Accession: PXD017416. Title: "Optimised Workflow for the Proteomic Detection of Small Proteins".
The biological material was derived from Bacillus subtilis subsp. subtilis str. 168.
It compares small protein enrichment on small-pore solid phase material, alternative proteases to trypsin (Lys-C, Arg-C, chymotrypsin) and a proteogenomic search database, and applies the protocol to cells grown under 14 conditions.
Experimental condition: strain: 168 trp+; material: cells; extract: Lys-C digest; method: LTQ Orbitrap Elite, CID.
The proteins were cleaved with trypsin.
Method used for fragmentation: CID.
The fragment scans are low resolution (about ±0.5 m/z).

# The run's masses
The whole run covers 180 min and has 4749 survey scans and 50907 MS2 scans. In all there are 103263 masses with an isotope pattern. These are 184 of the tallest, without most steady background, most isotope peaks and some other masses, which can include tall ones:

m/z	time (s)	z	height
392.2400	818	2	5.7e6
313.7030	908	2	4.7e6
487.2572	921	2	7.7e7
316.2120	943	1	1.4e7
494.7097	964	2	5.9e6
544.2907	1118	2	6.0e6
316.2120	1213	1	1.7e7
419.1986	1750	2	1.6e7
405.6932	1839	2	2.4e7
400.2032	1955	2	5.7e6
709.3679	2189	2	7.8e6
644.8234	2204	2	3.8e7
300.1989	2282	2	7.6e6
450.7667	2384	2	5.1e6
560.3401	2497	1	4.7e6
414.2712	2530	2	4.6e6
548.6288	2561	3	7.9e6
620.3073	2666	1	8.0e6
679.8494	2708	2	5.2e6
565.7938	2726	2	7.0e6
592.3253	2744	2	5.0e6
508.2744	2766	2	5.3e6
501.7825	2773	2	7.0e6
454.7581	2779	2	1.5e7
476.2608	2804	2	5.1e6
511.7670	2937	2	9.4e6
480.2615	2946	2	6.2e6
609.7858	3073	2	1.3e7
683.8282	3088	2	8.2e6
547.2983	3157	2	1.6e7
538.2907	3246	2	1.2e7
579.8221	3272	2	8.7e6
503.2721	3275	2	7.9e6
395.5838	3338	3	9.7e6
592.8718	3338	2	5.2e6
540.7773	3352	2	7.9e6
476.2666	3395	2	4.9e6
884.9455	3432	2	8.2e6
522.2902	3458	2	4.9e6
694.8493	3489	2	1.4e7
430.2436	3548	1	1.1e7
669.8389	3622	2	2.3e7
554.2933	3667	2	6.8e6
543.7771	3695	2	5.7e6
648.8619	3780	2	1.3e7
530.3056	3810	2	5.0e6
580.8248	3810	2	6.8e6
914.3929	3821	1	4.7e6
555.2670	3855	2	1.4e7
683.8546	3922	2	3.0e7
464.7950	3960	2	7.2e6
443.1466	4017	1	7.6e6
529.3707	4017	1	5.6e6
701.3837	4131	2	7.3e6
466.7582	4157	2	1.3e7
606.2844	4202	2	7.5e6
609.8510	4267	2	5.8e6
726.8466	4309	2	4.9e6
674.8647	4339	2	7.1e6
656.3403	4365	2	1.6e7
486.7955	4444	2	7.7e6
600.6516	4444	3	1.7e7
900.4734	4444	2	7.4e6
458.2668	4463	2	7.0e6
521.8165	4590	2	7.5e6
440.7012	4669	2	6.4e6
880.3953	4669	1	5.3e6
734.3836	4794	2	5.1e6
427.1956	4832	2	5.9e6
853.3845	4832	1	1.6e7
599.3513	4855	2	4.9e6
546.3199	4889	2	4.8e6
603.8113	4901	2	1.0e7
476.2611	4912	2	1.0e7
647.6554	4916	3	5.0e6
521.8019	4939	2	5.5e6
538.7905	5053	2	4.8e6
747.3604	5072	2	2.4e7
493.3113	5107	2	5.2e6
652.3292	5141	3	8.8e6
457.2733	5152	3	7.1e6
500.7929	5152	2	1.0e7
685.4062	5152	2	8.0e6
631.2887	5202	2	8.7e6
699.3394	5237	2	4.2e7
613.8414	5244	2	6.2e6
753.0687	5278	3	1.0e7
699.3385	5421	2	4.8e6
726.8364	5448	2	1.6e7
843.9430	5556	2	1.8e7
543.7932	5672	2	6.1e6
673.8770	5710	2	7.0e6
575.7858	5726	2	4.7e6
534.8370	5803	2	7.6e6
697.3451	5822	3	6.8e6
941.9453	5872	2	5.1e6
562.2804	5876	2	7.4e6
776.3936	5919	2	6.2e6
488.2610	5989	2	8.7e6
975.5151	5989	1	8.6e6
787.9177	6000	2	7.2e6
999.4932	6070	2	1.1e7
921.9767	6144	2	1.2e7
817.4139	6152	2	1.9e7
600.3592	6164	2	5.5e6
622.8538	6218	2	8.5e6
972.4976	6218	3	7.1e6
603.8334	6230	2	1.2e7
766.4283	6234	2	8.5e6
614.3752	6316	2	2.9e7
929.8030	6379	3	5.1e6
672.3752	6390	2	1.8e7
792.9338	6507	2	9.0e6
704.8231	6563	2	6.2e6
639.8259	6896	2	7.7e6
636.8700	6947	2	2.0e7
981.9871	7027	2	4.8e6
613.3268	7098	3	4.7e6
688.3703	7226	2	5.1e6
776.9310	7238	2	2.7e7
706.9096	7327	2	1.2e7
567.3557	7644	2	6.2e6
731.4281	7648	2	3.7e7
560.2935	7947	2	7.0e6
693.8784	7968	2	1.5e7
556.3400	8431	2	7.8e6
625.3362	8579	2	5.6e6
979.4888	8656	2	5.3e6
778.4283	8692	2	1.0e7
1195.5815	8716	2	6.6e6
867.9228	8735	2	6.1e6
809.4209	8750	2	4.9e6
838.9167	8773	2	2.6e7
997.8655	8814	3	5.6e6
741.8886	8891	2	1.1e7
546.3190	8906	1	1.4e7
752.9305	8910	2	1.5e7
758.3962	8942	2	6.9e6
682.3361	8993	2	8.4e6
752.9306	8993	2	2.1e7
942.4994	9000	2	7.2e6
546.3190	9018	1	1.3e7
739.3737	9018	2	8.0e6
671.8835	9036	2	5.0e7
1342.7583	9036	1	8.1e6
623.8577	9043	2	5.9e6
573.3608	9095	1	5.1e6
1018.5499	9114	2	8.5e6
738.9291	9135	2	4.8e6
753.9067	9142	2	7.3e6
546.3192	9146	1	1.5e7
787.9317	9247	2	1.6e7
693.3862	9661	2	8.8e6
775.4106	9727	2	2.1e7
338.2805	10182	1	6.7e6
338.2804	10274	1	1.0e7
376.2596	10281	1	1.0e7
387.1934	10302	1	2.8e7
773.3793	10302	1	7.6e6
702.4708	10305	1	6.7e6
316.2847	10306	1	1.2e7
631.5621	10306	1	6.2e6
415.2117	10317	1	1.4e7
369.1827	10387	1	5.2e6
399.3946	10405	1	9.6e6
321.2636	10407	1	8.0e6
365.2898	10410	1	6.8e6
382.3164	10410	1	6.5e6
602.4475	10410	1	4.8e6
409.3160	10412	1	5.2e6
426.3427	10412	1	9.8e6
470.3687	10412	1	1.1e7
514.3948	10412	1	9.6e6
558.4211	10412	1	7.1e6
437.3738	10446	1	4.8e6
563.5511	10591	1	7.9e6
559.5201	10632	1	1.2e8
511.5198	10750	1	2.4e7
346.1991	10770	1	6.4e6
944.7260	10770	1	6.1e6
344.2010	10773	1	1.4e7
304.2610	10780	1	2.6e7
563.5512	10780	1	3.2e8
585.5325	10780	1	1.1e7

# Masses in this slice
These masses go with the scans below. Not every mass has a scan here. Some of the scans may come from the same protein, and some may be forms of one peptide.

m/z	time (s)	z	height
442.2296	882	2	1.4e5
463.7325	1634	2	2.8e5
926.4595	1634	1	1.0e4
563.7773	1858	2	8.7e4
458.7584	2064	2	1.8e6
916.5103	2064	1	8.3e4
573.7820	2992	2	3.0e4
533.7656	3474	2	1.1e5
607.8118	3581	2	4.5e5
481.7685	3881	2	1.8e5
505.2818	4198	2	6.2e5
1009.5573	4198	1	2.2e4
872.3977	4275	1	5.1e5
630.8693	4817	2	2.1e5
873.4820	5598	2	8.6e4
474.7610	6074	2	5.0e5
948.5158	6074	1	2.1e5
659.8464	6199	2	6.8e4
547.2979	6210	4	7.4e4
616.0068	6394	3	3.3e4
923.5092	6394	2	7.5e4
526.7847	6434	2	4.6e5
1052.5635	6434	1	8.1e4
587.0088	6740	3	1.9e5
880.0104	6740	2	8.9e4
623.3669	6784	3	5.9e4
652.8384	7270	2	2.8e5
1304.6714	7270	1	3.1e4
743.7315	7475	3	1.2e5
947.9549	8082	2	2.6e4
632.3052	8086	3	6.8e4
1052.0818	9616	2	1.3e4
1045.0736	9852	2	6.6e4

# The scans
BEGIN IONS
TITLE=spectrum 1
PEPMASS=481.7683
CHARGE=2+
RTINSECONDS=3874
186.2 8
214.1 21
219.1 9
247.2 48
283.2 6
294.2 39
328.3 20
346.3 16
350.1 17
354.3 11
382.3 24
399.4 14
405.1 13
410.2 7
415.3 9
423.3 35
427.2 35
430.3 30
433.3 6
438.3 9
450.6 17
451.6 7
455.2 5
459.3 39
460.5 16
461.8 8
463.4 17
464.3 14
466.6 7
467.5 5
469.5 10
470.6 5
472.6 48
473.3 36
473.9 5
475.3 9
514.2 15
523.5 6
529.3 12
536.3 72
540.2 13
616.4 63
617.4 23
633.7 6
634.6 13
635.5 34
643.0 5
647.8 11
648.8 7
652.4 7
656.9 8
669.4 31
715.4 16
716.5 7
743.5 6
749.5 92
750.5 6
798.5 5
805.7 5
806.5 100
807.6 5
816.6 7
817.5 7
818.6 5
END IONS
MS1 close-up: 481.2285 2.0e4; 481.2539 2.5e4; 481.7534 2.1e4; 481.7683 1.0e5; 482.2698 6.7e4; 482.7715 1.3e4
Putative peptide: (+57.02)-VGNVIEFK
Match confidence: strong, 85%
Competing matches: another sequence or form - very weak, 15%
Peak identities: 186.2 is a2 | 214.1 is b2 | 294.2 is y2 | 328.3 is b3 | 410.2 is b4-NH3 | 423.3 is y3 | 427.2 is b4 | 472.6 is p-H2O^2+ | 523.5 is b5-NH3 | 536.3 is y4 | 540.2 is b5 | 635.5 is y5 | 652.4 is b6-NH3 | 669.4 is b6 | 749.5 is y6 | 750.5 is y6 isotope | 798.5 is b7-H2O | 806.5 is y7 | 807.6 is y7 isotope | 816.6 is b7

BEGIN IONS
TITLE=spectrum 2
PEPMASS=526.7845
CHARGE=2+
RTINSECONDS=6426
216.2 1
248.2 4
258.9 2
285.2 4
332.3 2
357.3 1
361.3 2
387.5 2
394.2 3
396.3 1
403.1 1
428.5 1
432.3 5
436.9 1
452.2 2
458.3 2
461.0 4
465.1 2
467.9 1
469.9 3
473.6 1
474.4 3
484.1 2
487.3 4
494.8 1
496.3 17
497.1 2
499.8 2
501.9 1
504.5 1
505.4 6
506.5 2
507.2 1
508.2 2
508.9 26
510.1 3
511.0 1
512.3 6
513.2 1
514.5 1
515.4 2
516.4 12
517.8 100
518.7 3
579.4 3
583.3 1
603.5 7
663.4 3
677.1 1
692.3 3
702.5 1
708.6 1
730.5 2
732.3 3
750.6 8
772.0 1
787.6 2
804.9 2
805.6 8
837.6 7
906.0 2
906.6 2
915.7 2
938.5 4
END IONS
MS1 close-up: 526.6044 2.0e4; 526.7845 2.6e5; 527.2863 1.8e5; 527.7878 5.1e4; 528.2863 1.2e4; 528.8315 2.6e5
Putative peptide: (+43.01)-ATSFELLTK
Match confidence: strong, 85%
Competing matches: another sequence or form - very weak, 15%
Peak identities: 248.2 is y2 | 285.2 is b3-H2O | 361.3 is y3 | 432.3 is b4-H2O | 469.9 is y8^2+ | 474.4 is y4 | 517.8 is p-H2O^2+ | 579.4 is b5 | 603.5 is y5 | 692.3 is b6 | 750.6 is y6 | 805.6 is b7 | 837.6 is y7

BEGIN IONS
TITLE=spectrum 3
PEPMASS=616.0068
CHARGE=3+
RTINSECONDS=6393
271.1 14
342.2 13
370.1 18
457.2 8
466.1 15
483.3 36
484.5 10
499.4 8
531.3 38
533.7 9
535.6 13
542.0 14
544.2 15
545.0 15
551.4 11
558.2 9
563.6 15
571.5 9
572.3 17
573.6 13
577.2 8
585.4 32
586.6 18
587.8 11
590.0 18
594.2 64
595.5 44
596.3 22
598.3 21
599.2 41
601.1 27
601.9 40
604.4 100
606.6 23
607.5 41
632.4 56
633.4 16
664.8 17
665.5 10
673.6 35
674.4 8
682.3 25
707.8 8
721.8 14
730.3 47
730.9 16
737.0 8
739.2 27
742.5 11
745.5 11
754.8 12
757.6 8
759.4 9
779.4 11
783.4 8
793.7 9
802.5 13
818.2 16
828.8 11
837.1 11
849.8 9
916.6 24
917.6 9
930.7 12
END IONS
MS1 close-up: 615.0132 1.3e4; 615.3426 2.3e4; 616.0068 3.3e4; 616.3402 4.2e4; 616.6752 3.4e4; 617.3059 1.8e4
Putative peptide: VGNVIEFK(+43.01)NGLTGVVEK
Match confidence: strong, 90%
Competing matches: none close
Peak identities: 271.1 is b3 | 483.3 is b5 | 531.3 is y5 | 544.2 is y10^2+ | 551.4 is b10^2+ | 632.4 is y6 | 633.4 is y6 isotope | 682.3 is y12^2+ | 739.2 is y13^2+ | 745.5 is y7 | 759.4 is b7 | 802.5 is y8 | 916.6 is y9 | 917.6 is y9 isotope

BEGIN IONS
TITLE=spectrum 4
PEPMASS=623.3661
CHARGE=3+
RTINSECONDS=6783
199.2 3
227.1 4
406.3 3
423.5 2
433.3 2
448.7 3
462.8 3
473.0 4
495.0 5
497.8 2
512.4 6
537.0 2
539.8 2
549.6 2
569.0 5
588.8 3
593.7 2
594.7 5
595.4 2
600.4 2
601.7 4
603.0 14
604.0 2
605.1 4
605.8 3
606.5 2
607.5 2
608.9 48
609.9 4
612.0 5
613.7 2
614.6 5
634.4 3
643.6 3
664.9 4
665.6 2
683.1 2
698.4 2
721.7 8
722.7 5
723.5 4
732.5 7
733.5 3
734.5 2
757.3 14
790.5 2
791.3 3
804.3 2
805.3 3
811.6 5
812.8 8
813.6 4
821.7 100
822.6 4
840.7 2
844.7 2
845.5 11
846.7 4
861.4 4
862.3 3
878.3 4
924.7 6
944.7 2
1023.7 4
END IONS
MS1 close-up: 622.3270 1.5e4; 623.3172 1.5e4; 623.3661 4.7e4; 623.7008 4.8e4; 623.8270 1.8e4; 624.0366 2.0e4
Putative peptide: LIEALDRIVLNEQTLK
Match confidence: very strong, 99%
Competing matches: none close
Peak identities: 199.2 is a2 | 462.8 is b8^2+ | 473.0 is y8^2+ | 569.0 is b10^2+ | 600.4 is y5-H2O | 721.7 is y12^2+ | 732.5 is y6 | 733.5 is y6 isotope | 757.3 is y13^2+ | 811.6 is b7 | 812.8 is y14-H2O^2+ | 821.7 is y14^2+ | 845.5 is y7 | 846.7 is y7 isotope | 878.3 is y15^2+ | 924.7 is b8 | 944.7 is y8 | 1023.7 is b9

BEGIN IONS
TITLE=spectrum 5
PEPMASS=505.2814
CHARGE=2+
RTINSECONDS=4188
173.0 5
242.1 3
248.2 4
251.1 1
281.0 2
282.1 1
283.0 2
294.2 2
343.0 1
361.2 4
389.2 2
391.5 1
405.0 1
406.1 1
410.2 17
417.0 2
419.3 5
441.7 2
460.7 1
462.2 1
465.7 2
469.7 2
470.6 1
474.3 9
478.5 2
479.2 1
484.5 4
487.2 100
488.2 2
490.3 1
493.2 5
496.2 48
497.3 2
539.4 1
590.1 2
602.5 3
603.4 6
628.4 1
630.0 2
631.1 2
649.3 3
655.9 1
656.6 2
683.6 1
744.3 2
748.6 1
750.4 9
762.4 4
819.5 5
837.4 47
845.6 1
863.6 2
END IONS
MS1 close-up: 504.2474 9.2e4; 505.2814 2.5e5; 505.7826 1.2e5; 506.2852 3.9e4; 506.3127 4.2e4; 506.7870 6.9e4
Against scan 2, the neutral mass is about 43.01 Da lighter. Shared peaks include scan 2's y2, y3, y4, y5, y6 and y7. Shifted by that mass: that scan's b6 to 649.3, b7 to 762.4.
Putative peptide: ATSFELLTK
Match confidence: very strong, 99%
Competing matches: none close
Peak identities: 173.0 is b2 | 242.1 is b3-H2O | 248.2 is y2 | 361.2 is y3 | 389.2 is b4-H2O | 410.2 is y7-H2O^2+ | 419.3 is y7^2+ | 474.3 is y4 | 496.2 is p-H2O^2+ | 603.4 is y5 | 649.3 is b6 | 750.4 is y6 | 762.4 is b7 | 819.5 is y7-H2O | 837.4 is y7

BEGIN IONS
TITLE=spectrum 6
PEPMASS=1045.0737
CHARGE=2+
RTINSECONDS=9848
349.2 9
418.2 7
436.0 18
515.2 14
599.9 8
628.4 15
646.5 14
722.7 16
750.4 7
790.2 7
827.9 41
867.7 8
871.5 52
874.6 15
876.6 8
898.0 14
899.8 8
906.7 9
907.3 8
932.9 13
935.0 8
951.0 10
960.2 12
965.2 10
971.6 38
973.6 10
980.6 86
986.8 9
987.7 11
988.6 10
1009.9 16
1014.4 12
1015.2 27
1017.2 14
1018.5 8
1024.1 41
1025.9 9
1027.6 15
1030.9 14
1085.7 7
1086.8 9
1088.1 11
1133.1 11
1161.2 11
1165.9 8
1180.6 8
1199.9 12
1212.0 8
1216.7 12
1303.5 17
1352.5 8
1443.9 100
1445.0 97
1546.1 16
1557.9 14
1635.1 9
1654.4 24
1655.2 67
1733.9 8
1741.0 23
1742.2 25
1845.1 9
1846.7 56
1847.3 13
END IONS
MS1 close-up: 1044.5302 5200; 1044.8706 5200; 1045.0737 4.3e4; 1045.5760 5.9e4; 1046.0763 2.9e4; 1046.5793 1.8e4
Putative peptide: (+43.01)-SFASPLPFIVISELMGIPK
Match confidence: weak, 40%
Competing matches: another sequence or form - weak, 60%
Peak identities: 349.2 is b3 | 418.2 is b4-H2O | 436.0 is b4 | 515.2 is b5-H2O | 628.4 is b6-H2O | 646.5 is b6 | 722.7 is y13^2+ | 827.9 is y15^2+ | 871.5 is y16^2+ | 874.6 is y8 | 906.7 is y17^2+ | 987.7 is y9 | 1085.7 is b10-NH3 | 1086.8 is y10 | 1199.9 is y11 | 1443.9 is y13 | 1445.0 is y13 isotope | 1741.0 is y16 | 1742.2 is y16 isotope

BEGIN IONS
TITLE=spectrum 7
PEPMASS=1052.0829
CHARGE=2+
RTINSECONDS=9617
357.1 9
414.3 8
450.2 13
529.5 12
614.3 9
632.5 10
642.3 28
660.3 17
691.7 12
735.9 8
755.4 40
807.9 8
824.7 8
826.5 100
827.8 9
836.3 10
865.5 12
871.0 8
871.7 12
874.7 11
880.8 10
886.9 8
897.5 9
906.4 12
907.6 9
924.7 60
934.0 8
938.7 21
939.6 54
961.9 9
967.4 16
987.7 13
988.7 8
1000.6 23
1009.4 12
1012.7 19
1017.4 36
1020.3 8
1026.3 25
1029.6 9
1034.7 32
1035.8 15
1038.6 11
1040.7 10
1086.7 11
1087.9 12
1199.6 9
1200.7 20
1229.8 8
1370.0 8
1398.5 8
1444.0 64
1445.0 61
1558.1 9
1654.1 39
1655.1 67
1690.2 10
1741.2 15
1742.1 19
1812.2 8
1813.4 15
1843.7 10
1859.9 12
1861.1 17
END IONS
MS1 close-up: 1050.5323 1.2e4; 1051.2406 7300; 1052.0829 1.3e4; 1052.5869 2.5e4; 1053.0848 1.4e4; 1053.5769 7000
Putative peptide: (+57.02)-SFASPLPFIVISELMGIPK
Match confidence: moderate, 70%
Competing matches: another sequence or form - very weak, 30%
Peak identities: 357.1 is y3 | 414.3 is y4 | 450.2 is b4 | 529.5 is b5-H2O | 632.5 is a6 | 642.3 is b6-H2O | 660.3 is b6 | 827.8 is y15^2+ | 871.0 is y16^2+ | 874.7 is y8 | 987.7 is y9 | 988.7 is y9 isotope | 1017.4 is b9 | 1086.7 is y10 | 1199.6 is y11 | 1229.8 is b11 | 1444.0 is y13 | 1445.0 is y13 isotope | 1654.1 is y15 | 1690.2 is b15 | 1741.2 is y16 | 1742.1 is y16 isotope | 1812.2 is y17 | 1859.9 is b17 | 1861.1 is b17 isotope

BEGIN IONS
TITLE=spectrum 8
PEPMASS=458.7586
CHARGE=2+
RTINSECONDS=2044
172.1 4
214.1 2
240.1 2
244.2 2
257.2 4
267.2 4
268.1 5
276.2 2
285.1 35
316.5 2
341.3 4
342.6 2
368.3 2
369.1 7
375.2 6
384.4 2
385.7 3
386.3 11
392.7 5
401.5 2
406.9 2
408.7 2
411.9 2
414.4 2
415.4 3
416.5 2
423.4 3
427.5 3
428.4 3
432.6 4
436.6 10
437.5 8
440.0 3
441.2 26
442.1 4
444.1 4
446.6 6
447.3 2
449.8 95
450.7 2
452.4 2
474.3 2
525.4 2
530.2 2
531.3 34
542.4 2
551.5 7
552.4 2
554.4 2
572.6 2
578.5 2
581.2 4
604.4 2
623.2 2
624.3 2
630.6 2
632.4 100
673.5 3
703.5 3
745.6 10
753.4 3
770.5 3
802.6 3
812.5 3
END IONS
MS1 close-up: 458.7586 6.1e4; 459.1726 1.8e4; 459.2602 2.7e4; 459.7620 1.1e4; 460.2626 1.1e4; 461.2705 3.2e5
Against scan 3, the neutral mass is about 929.50 Da lighter. Shared peaks include scan 3's y5, y6, y7 and y8.
Putative peptide: NGLTGVVEK
Match confidence: very strong, 99%
Competing matches: none close
Peak identities: 172.1 is b2 | 267.2 is b3-H2O | 268.1 is b3-NH3 | 285.1 is b3 | 368.3 is b4-H2O | 369.1 is b4-NH3 | 375.2 is y3 | 386.3 is b4 | 449.8 is p-H2O^2+ | 531.3 is y5 | 542.4 is b6 | 632.4 is y6 | 745.6 is y7 | 753.4 is b8-NH3 | 770.5 is b8 | 802.6 is y8

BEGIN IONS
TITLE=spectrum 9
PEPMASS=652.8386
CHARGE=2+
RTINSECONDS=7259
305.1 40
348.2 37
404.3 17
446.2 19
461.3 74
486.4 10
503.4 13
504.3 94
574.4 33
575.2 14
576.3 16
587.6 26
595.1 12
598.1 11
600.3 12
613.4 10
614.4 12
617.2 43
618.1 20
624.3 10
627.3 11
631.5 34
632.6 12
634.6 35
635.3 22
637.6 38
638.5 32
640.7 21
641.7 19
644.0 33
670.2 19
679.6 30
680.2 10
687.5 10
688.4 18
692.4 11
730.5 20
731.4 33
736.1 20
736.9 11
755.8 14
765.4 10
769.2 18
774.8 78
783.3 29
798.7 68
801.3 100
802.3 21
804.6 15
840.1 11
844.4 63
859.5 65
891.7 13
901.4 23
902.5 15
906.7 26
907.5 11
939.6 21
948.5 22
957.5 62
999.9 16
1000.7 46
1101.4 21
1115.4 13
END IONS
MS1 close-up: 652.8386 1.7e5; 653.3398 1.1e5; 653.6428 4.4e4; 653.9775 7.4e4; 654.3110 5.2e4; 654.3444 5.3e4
Putative peptide: (+43.01)-SSDLGDLIGVTGK
Match confidence: strong, 90%
Competing matches: none close
Peak identities: 305.1 is a3 or y3 | 404.3 is y4 | 446.2 is b4 | 461.3 is y5 | 574.4 is y6 | 575.2 is y6 isotope | 600.3 is b6-H2O | 644.0 is p-H2O^2+ | 687.5 is y7 | 731.4 is b7 | 844.4 is b8 | 859.5 is y9 | 901.4 is b9 | 902.5 is b9 isotope | 1000.7 is b10 | 1101.4 is b11

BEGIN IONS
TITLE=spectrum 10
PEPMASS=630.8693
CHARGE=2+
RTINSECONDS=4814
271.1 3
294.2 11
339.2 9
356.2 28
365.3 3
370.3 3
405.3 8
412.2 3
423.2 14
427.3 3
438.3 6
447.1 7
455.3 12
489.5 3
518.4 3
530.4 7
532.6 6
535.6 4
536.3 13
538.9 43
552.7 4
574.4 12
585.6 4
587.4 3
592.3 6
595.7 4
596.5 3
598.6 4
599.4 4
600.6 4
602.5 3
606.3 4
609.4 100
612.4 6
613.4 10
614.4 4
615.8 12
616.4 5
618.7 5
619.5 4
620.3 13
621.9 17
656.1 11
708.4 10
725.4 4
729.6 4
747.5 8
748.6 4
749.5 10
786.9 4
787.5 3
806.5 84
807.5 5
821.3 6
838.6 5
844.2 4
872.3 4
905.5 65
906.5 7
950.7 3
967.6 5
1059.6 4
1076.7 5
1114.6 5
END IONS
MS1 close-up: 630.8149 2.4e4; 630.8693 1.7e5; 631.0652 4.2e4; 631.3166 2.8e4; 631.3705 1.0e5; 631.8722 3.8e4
Relative to scan 1, the neutral mass is about 298.20 Da heavier. The peaks in common include scan 1's y2, y3, y4, y6 and y7. Moved by the same mass: scan 1's b4 to 725.4 (b7 here), b5 to 838.6 (b8 here), b6 to 967.6 (b9 here), b7 to 1114.6 (b10 here).
Putative peptide: IAK(+43.01)VGNVIEFK
Match confidence: strong, 90%
Competing matches: none close
Peak identities: 294.2 is y2 | 339.2 is b3-NH3 | 356.2 is b3 | 405.3 is y3-H2O | 423.2 is y3 | 427.3 is a4 | 438.3 is b4-NH3 | 455.3 is b4 | 536.3 is y4 | 538.9 is y9^2+ | 574.4 is y10^2+ | 609.4 is b6-NH3 | 621.9 is p-H2O^2+ | 708.4 is b7-NH3 | 725.4 is b7 | 749.5 is y6 | 806.5 is y7 | 807.5 is y7 isotope | 838.6 is b8 | 905.5 is y8 | 906.5 is y8 isotope | 967.6 is b9 | 1059.6 is y9-NH3 | 1076.7 is y9 | 1114.6 is b10

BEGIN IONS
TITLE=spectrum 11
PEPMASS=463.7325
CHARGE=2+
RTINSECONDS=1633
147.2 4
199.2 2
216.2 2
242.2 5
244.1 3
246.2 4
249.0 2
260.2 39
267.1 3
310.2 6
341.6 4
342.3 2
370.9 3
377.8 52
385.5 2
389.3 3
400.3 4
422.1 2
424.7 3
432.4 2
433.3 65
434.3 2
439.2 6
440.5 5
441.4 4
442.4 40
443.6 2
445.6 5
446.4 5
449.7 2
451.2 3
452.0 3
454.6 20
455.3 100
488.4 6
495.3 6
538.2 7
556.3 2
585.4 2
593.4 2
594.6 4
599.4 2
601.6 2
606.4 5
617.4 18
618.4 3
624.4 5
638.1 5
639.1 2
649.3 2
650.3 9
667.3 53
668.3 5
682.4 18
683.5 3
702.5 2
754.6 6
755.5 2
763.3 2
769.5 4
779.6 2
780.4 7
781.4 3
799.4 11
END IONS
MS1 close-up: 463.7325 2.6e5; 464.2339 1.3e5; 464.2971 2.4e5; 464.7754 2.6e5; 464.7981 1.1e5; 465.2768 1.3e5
Putative peptide: (+43.01)-EHEVEIK
Match confidence: strong, 90%
Competing matches: none close
Peak identities: 147.2 is y1 | 242.2 is y2-H2O | 260.2 is y2 | 310.2 is b2 | 377.8 is y6^2+ | 389.3 is y3 | 439.2 is b3 | 454.6 is p-H2O^2+ | 538.2 is b4 | 599.4 is y5-H2O | 617.4 is y5 | 618.4 is y5 isotope | 649.3 is b5-H2O | 650.3 is b5-NH3 | 667.3 is b5 | 668.3 is b5 isotope | 780.4 is b6 | 781.4 is b6 isotope

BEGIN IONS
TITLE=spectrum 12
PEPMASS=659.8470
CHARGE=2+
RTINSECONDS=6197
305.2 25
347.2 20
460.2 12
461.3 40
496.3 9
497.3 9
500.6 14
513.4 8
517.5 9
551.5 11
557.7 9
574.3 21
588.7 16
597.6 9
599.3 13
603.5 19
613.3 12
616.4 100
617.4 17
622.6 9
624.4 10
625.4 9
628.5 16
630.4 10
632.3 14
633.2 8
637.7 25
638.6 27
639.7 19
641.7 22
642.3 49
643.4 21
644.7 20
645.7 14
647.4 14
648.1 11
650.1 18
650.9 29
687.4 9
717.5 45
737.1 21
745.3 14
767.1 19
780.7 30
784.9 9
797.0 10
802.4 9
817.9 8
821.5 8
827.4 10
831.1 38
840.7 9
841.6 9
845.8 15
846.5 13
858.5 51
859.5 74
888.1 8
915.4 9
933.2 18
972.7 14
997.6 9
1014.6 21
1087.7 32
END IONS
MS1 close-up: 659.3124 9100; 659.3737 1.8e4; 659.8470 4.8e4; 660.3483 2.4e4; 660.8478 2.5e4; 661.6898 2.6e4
Against scan 9, this peptide measures about 14.02 Da heavier. Shared peaks include that scan's y5, y7 and y9. Shifted by that mass: scan 9's b4 to 460.2, b8 to 858.5, b10 to 1014.6.
Putative peptide: (+57.02)-SSDLGDLIGVTGK
Match confidence: moderate, 70%
Competing matches: another sequence or form - very weak, 30%
Peak identities: 305.2 is y3 | 347.2 is b3 | 460.2 is b4 | 461.3 is y5 | 632.3 is b6 | 650.9 is p-H2O^2+ | 687.4 is y7 | 802.4 is y8 | 858.5 is b8 | 859.5 is y9 | 972.7 is y10 | 1014.6 is b10 | 1087.7 is y11

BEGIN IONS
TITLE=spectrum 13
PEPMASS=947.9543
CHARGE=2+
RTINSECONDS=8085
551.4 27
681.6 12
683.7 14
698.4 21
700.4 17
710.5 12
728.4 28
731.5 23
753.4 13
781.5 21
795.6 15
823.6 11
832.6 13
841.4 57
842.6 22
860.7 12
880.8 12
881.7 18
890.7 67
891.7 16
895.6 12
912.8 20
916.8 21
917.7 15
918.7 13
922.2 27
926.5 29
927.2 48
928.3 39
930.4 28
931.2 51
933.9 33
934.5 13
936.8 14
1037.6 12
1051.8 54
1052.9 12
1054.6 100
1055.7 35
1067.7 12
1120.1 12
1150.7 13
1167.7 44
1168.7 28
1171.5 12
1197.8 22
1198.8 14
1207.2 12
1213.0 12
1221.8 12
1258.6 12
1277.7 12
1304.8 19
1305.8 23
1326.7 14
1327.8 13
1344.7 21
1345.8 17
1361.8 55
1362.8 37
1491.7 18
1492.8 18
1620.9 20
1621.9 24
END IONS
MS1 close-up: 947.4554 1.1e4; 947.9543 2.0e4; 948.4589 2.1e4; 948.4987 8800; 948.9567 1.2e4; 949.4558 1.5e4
Putative peptide: DSMTVGHIINEFFEQK
Match confidence: very strong, 99%
Competing matches: none close
Peak identities: 551.4 is y4 | 681.6 is y11^2+ | 698.4 is y5 | 700.4 is a7 | 710.5 is b7-H2O | 728.4 is b7 | 781.5 is y13^2+ | 841.4 is b8 | 842.6 is b8 isotope | 890.7 is y15^2+ | 1037.6 is y8-NH3 | 1054.6 is y8 | 1055.7 is y8 isotope | 1150.7 is y9-NH3 | 1167.7 is y9 | 1168.7 is y9 isotope | 1304.8 is y10 | 1326.7 is b12-H2O | 1344.7 is b12 | 1345.8 is b12 isotope | 1361.8 is y11 | 1362.8 is y11 isotope | 1491.7 is b13 | 1492.8 is b13 isotope | 1620.9 is b14 | 1621.9 is b14 isotope

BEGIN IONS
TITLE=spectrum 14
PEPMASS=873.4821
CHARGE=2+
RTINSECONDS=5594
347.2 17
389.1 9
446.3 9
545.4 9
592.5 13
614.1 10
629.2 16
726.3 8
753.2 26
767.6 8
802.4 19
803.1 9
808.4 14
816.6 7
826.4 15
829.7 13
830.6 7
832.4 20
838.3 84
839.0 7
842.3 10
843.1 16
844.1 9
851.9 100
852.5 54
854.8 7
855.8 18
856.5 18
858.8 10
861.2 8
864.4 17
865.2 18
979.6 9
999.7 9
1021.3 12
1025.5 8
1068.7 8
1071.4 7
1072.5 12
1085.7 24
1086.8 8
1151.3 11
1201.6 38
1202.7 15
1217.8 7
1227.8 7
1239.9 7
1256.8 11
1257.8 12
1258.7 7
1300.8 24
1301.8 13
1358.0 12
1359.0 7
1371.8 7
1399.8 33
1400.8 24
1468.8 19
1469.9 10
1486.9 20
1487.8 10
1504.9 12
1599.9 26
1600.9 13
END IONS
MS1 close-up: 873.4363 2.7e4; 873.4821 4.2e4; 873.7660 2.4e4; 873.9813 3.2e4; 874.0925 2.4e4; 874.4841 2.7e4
Putative peptide: (+43.01)-VVFTGNPRASEVVSIK
Match confidence: strong, 90%
Competing matches: none close
Peak identities: 347.2 is y3 | 446.3 is y4 | 545.4 is y5 | 753.2 is y14^2+ | 832.4 is y8 | 864.4 is p-H2O^2+ | 1068.7 is y10-NH3 | 1072.5 is b10 | 1085.7 is y10 | 1086.8 is y10 isotope | 1201.6 is b11 | 1202.7 is b11 isotope | 1239.9 is y12-NH3 | 1256.8 is y12 | 1300.8 is b12 | 1301.8 is b12 isotope | 1371.8 is a13 | 1399.8 is b13 | 1400.8 is b13 isotope | 1468.8 is b14-H2O | 1469.9 is b14-H2O isotope | 1486.9 is b14 | 1504.9 is y14 | 1599.9 is b15 | 1600.9 is b15 isotope

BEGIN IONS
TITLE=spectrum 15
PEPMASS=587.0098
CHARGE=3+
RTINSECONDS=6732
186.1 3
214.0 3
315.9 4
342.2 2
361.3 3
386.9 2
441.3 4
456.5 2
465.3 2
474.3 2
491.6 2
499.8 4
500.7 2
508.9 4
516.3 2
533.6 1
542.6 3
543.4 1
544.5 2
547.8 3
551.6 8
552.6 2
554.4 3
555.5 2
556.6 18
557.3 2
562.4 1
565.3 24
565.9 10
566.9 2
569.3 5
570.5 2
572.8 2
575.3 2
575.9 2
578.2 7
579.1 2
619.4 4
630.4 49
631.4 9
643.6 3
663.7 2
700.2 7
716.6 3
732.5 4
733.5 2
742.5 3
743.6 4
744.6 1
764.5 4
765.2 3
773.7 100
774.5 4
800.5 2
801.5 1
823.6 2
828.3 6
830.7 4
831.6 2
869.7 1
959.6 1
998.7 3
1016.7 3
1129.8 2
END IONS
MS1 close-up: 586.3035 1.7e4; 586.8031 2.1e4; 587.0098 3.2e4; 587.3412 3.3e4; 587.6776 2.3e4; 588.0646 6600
Putative peptide: NVFLRGLESLPVSLSK
Match confidence: very strong, 99%
Competing matches: none close
Peak identities: 186.1 is a2 | 214.0 is b2 | 361.3 is b3 | 465.3 is b8^2+ | 474.3 is b4 | 508.9 is b9^2+ | 556.6 is b10-H2O^2+ or y11-H2O^2+ | 565.3 is y11^2+ or b10^2+ | 630.4 is y6 or b5 | 643.6 is y12^2+ | 700.2 is y13^2+ | 743.6 is y7 | 744.6 is y7 isotope | 773.7 is y14^2+ | 800.5 is b7 | 801.5 is b7 isotope | 830.7 is y8 | 831.6 is y8 isotope | 959.6 is y9 | 1016.7 is b9

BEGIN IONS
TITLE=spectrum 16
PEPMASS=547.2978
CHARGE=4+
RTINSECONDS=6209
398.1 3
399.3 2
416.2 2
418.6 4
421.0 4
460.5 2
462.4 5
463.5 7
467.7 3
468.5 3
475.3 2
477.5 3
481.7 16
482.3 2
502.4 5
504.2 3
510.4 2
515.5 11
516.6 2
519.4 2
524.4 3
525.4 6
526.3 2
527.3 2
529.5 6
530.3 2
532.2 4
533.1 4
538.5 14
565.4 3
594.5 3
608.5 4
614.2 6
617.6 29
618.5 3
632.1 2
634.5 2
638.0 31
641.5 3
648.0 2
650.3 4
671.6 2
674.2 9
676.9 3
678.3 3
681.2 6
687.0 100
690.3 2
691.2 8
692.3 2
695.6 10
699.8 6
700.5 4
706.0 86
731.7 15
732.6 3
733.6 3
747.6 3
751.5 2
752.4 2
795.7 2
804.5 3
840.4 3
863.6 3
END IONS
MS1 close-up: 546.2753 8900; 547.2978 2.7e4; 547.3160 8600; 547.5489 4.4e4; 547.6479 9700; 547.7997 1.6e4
Putative peptide: AGFAHLQDLEGQIQIYVRK
Match confidence: very strong, 99%
Competing matches: none close
Peak identities: 565.4 is y4 | 617.6 is y10^2+ | 638.0 is y16^3+ | 674.2 is y11^2+ | 678.3 is y5 | 687.0 is y17^3+ | 706.0 is y18^3+ | 731.7 is y12^2+ | 840.4 is b8

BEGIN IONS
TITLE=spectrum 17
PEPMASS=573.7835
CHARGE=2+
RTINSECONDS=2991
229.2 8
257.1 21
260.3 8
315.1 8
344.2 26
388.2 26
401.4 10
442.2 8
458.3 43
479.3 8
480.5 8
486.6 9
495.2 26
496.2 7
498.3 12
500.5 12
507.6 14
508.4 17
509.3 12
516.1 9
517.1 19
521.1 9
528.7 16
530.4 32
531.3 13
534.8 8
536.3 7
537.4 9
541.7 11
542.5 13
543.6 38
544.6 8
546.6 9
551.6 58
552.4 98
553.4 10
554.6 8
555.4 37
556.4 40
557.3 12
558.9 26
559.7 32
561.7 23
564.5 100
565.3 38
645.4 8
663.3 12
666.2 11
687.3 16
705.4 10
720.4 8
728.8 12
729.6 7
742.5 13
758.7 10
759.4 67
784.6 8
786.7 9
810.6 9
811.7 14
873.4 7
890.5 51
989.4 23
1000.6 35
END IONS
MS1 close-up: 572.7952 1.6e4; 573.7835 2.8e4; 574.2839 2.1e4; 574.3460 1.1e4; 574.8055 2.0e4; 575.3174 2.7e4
Putative peptide: (+43.01)-NVMNQEQIK
Match confidence: moderate, 75%
Competing matches: another sequence or form - very weak, 25%
Peak identities: 229.2 is a2 | 257.1 is b2 | 260.3 is y2 | 388.2 is b3 or y3 | 564.5 is p-H2O^2+ | 645.4 is y5 | 742.5 is y6-NH3 or b6-NH3 | 759.4 is y6 | 873.4 is y7-NH3 | 890.5 is y7 | 989.4 is y8 | 1000.6 is b8

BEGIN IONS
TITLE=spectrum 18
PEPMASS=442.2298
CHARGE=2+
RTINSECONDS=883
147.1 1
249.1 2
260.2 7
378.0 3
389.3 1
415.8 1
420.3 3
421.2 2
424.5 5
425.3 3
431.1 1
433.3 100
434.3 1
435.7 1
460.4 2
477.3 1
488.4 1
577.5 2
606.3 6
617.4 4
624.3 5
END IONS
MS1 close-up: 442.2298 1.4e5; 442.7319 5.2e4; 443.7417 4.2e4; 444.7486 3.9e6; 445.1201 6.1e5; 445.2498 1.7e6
Compared with scan 11, this peptide measures about 43.01 Da lighter. Shared peaks include that scan's y2, y3, y5 and y6^2+. Shifted by that mass: that scan's b5 to 624.3.
Putative peptide: EHEVEIK
Match confidence: very strong, 99%
Competing matches: none close
Peak identities: 260.2 is y2 | 378.0 is y6^2+ | 389.3 is y3 | 433.3 is p-H2O^2+ | 477.3 is b4-H2O | 606.3 is b5-H2O | 617.4 is y5 | 624.3 is b5

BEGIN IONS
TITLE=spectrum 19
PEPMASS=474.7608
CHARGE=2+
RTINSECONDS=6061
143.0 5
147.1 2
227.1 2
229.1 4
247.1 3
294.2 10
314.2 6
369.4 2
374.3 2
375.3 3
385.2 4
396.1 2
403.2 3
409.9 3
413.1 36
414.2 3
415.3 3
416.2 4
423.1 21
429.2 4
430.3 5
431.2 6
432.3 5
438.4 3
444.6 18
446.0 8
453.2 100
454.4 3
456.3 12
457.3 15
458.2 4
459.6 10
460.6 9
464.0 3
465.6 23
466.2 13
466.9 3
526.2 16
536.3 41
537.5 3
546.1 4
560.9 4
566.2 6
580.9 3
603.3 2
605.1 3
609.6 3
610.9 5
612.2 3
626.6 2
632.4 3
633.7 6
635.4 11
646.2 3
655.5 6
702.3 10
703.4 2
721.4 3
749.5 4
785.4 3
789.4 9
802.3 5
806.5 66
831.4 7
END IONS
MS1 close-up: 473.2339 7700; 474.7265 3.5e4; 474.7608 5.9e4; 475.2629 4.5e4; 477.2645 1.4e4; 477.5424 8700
Relative to scan 1, this peptide measures about 14.01 Da lighter. Shared peaks include that scan's y2, y3, y4, y5, y6 and y7. Shifted by that mass: scan 1's b3 to 314.2, b4 to 413.1, b5 to 526.2, b7 to 802.3.
Putative peptide: (+43.01)-VGNVIEFK
Match confidence: strong, 90%
Competing matches: none close
Peak identities: 143.0 is b1 | 147.1 is y1 | 294.2 is y2 | 314.2 is b3 | 396.1 is b4-NH3 | 413.1 is b4 | 414.2 is b4 isotope | 423.1 is y3 | 465.6 is p-H2O^2+ | 526.2 is b5 | 536.3 is y4 | 635.4 is y5 | 749.5 is y6 | 785.4 is b7-NH3 | 789.4 is y7-NH3 | 802.3 is b7 | 806.5 is y7

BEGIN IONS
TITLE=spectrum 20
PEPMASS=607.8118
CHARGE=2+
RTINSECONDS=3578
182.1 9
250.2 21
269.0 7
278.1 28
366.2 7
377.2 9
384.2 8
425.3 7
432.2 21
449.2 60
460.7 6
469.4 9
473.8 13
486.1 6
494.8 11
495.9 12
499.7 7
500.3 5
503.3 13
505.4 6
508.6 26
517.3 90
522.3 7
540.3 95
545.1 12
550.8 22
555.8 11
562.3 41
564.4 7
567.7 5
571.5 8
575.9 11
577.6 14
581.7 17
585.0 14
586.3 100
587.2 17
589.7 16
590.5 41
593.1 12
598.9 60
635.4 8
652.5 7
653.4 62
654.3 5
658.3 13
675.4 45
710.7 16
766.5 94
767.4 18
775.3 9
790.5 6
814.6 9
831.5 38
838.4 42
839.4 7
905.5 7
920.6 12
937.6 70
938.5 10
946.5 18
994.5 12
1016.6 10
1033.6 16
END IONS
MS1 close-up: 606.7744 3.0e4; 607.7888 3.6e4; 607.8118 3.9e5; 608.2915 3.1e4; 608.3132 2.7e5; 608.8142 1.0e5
Putative peptide: NYK(+43.01)IIRDSY
Match confidence: strong, 90%
Competing matches: none close
Peak identities: 182.1 is y1 | 250.2 is a2 | 269.0 is y2 | 278.1 is b2 | 366.2 is y3-H2O | 384.2 is y3 | 432.2 is b3-NH3 | 449.2 is b3 | 469.4 is y7^2+ | 473.8 is b7^2+ | 517.3 is b8^2+ | 522.3 is y4-H2O | 540.3 is y4 | 550.8 is y8^2+ | 562.3 is b4 | 598.9 is p-H2O^2+ | 635.4 is y5-H2O | 653.4 is y5 | 654.3 is y5 isotope | 658.3 is b5-NH3 | 675.4 is b5 | 766.5 is y6 | 767.4 is y6 isotope | 814.6 is b6-NH3 | 831.5 is b6 | 937.6 is y7 | 938.5 is y7 isotope | 946.5 is b7 | 1016.6 is b8-NH3 | 1033.6 is b8

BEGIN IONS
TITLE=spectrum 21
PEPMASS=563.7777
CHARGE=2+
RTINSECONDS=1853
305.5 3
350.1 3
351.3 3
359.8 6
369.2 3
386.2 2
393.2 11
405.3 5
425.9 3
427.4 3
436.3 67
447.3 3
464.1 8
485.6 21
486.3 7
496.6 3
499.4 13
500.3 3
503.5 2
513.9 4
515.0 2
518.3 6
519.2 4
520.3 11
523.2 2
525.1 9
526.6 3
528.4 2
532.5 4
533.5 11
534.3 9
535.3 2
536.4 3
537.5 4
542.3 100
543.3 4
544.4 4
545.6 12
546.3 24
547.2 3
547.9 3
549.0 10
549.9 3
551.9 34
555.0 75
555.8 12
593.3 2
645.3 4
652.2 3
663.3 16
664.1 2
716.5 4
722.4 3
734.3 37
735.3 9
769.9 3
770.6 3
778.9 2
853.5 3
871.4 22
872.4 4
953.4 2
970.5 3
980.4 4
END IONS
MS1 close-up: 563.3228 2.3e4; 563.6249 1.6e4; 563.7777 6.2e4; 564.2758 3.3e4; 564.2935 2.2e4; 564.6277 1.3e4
Putative peptide: (+43.01)-LVHAEENGSK
Match confidence: strong, 85%
Competing matches: another sequence or form - very weak, 15%
Peak identities: 393.2 is b3 | 405.3 is y4 | 436.3 is y8^2+ or a4 | 485.6 is y9^2+ | 534.3 is y5 | 535.3 is y5 isotope | 555.0 is p-H2O^2+ | 593.3 is b5 | 645.3 is y6-H2O | 663.3 is y6 | 664.1 is y6 isotope | 722.4 is b6 | 734.3 is y7 | 735.3 is y7 isotope | 853.5 is y8-H2O | 871.4 is y8 | 872.4 is y8 isotope | 953.4 is y9-NH3 | 970.5 is y9 | 980.4 is b9

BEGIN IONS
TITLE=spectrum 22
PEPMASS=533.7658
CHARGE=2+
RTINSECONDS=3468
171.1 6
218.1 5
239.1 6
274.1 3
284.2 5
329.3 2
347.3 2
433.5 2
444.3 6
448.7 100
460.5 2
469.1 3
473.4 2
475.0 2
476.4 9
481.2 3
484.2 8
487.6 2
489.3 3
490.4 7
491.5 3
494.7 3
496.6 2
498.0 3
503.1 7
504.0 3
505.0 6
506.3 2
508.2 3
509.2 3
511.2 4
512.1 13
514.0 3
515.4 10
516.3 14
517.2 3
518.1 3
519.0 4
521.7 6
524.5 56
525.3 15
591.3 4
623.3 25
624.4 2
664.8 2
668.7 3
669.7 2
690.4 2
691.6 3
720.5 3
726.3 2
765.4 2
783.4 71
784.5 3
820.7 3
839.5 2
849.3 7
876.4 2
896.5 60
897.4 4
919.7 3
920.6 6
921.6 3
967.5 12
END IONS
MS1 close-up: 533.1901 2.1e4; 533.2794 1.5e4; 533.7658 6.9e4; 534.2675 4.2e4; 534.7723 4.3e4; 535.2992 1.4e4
Putative peptide: VAIC(+57.02)FEEAK
Match confidence: very strong, 99%
Competing matches: none close
Peak identities: 171.1 is b2 | 218.1 is y2 | 284.2 is b3 | 329.3 is y3-H2O | 347.3 is y3 | 444.3 is b4 | 448.7 is y7^2+ | 476.4 is y4 | 524.5 is p-H2O^2+ | 591.3 is b5 | 623.3 is y5 | 624.4 is y5 isotope | 720.5 is b6 | 765.4 is y6-H2O | 783.4 is y6 | 784.5 is y6 isotope | 849.3 is b7 | 896.5 is y7 | 897.4 is y7 isotope | 967.5 is y8

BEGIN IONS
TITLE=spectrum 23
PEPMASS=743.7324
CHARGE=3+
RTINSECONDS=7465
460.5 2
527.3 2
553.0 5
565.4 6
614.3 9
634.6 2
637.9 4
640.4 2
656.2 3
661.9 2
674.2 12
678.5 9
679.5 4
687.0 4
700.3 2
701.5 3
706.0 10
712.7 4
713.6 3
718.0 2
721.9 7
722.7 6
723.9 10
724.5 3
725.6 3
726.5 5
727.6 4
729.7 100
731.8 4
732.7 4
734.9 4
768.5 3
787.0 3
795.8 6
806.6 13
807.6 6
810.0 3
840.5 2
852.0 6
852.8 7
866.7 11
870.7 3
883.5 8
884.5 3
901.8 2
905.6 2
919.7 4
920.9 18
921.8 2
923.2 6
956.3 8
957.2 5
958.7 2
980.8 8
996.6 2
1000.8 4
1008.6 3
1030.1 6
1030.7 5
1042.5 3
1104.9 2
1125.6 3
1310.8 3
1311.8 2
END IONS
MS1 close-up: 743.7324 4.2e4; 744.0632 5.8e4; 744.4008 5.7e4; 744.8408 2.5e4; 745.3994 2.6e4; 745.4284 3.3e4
Compared with scan 16, this peptide measures about 43.01 Da heavier. The peaks in common include scan 16's y4, y5, y11^2+ and y18^3+. Moved by the same mass: scan 16's b8 to 883.5.
Putative peptide: (+43.01)-AGFAHLQDLEGQIQIYVRK
Match confidence: moderate, 80%
Competing matches: another sequence or form - very weak, 20%
Peak identities: 527.3 is b5 | 553.0 is y9^2+ | 565.4 is y4 | 614.3 is y15^3+ | 640.4 is b6 | 674.2 is y11^2+ | 678.5 is y5 | 679.5 is y5 isotope | 706.0 is y18^3+ | 768.5 is b7 | 806.6 is y6 | 807.6 is y6 isotope | 852.0 is y14^2+ | 883.5 is b8 | 884.5 is b8 isotope | 919.7 is y7 | 920.9 is y15^2+ | 956.3 is y16^2+ | 996.6 is b9 | 1125.6 is b10 | 1310.8 is b12 | 1311.8 is b12 isotope

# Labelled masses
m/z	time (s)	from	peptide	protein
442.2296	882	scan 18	EHEVEIK	lysS
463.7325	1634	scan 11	(+43.01)-EHEVEIK	lysS
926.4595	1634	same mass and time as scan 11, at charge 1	(+43.01)-EHEVEIK	lysS
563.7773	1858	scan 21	(+43.01)-LVHAEENGSK	pksS
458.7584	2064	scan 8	NGLTGVVEK	ykvS
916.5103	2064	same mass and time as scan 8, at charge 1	NGLTGVVEK	ykvS
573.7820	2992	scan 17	(+43.01)-NVMNQEQIK (uncertain)	pksS, if the peptide is right
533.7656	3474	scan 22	VAIC(+57.02)FEEAK	murG
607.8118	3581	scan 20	NYK(+43.01)IIRDSY	ykvS
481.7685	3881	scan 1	(+57.02)-VGNVIEFK	ykvS
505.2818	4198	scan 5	ATSFELLTK	lysS
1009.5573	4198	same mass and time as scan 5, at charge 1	ATSFELLTK	lysS
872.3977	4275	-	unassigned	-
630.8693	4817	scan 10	IAK(+43.01)VGNVIEFK	ykvS
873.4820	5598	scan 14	(+43.01)-VVFTGNPRASEVVSIK	murG
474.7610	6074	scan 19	(+43.01)-VGNVIEFK	ykvS
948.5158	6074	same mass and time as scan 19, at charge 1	(+43.01)-VGNVIEFK	ykvS
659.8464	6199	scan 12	(+57.02)-SSDLGDLIGVTGK (uncertain)	lysS, if the peptide is right
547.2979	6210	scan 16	AGFAHLQDLEGQIQIYVRK	lysS
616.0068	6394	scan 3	VGNVIEFK(+43.01)NGLTGVVEK	ykvS
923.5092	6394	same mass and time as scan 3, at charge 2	VGNVIEFK(+43.01)NGLTGVVEK	ykvS
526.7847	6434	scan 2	(+43.01)-ATSFELLTK	lysS
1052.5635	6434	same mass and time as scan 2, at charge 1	(+43.01)-ATSFELLTK	lysS
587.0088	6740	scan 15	NVFLRGLESLPVSLSK	pksS
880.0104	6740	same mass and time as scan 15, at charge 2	NVFLRGLESLPVSLSK	pksS
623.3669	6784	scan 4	LIEALDRIVLNEQTLK	murG
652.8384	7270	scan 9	(+43.01)-SSDLGDLIGVTGK	lysS
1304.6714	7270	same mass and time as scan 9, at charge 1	(+43.01)-SSDLGDLIGVTGK	lysS
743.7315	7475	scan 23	(+43.01)-AGFAHLQDLEGQIQIYVRK (uncertain)	lysS, if the peptide is right
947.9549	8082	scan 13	DSMTVGHIINEFFEQK	lysS
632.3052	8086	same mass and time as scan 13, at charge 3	DSMTVGHIINEFFEQK	lysS
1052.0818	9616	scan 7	(+57.02)-SFASPLPFIVISELMGIPK (uncertain)	pksS, if the peptide is right
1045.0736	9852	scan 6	(+43.01)-SFASPLPFIVISELMGIPK (only a guess)	pksS, if the peptide is right

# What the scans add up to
- Scans 1, 3, 8, 10, 19 and 20: 5 peptides of Uncharacterized protein YkvS (ykvS, O31684). These scans cover residues 3-22 and 53-61 of its 61 residues.
- Scans 2, 5, 9, 11, 13, 16 and 18: 5 peptides of Lysine--tRNA ligase (lysS, P37477). These scans cover residues 80-98, 111-123, 136-144 and 352-374 of its 499 residues. Scans 12 and 23 may belong here too.
- Scans 4, 14 and 22: 3 peptides of UDP-N-acetylglucosamine--N-acetylmuramyl-(pentapeptide) pyrophosphoryl-undecaprenol N-acetylglucosamine transferase (murG, P37585). These scans cover residues 141-149, 157-172 and 321-336 of its 363 residues.
- Scans 15 and 21: 2 peptides of Polyketide biosynthesis cytochrome P450 PksS (pksS, O31785). These scans cover residues 216-225 and 390-405 of its 405 residues. Scans 6, 7 and 17 may belong here too.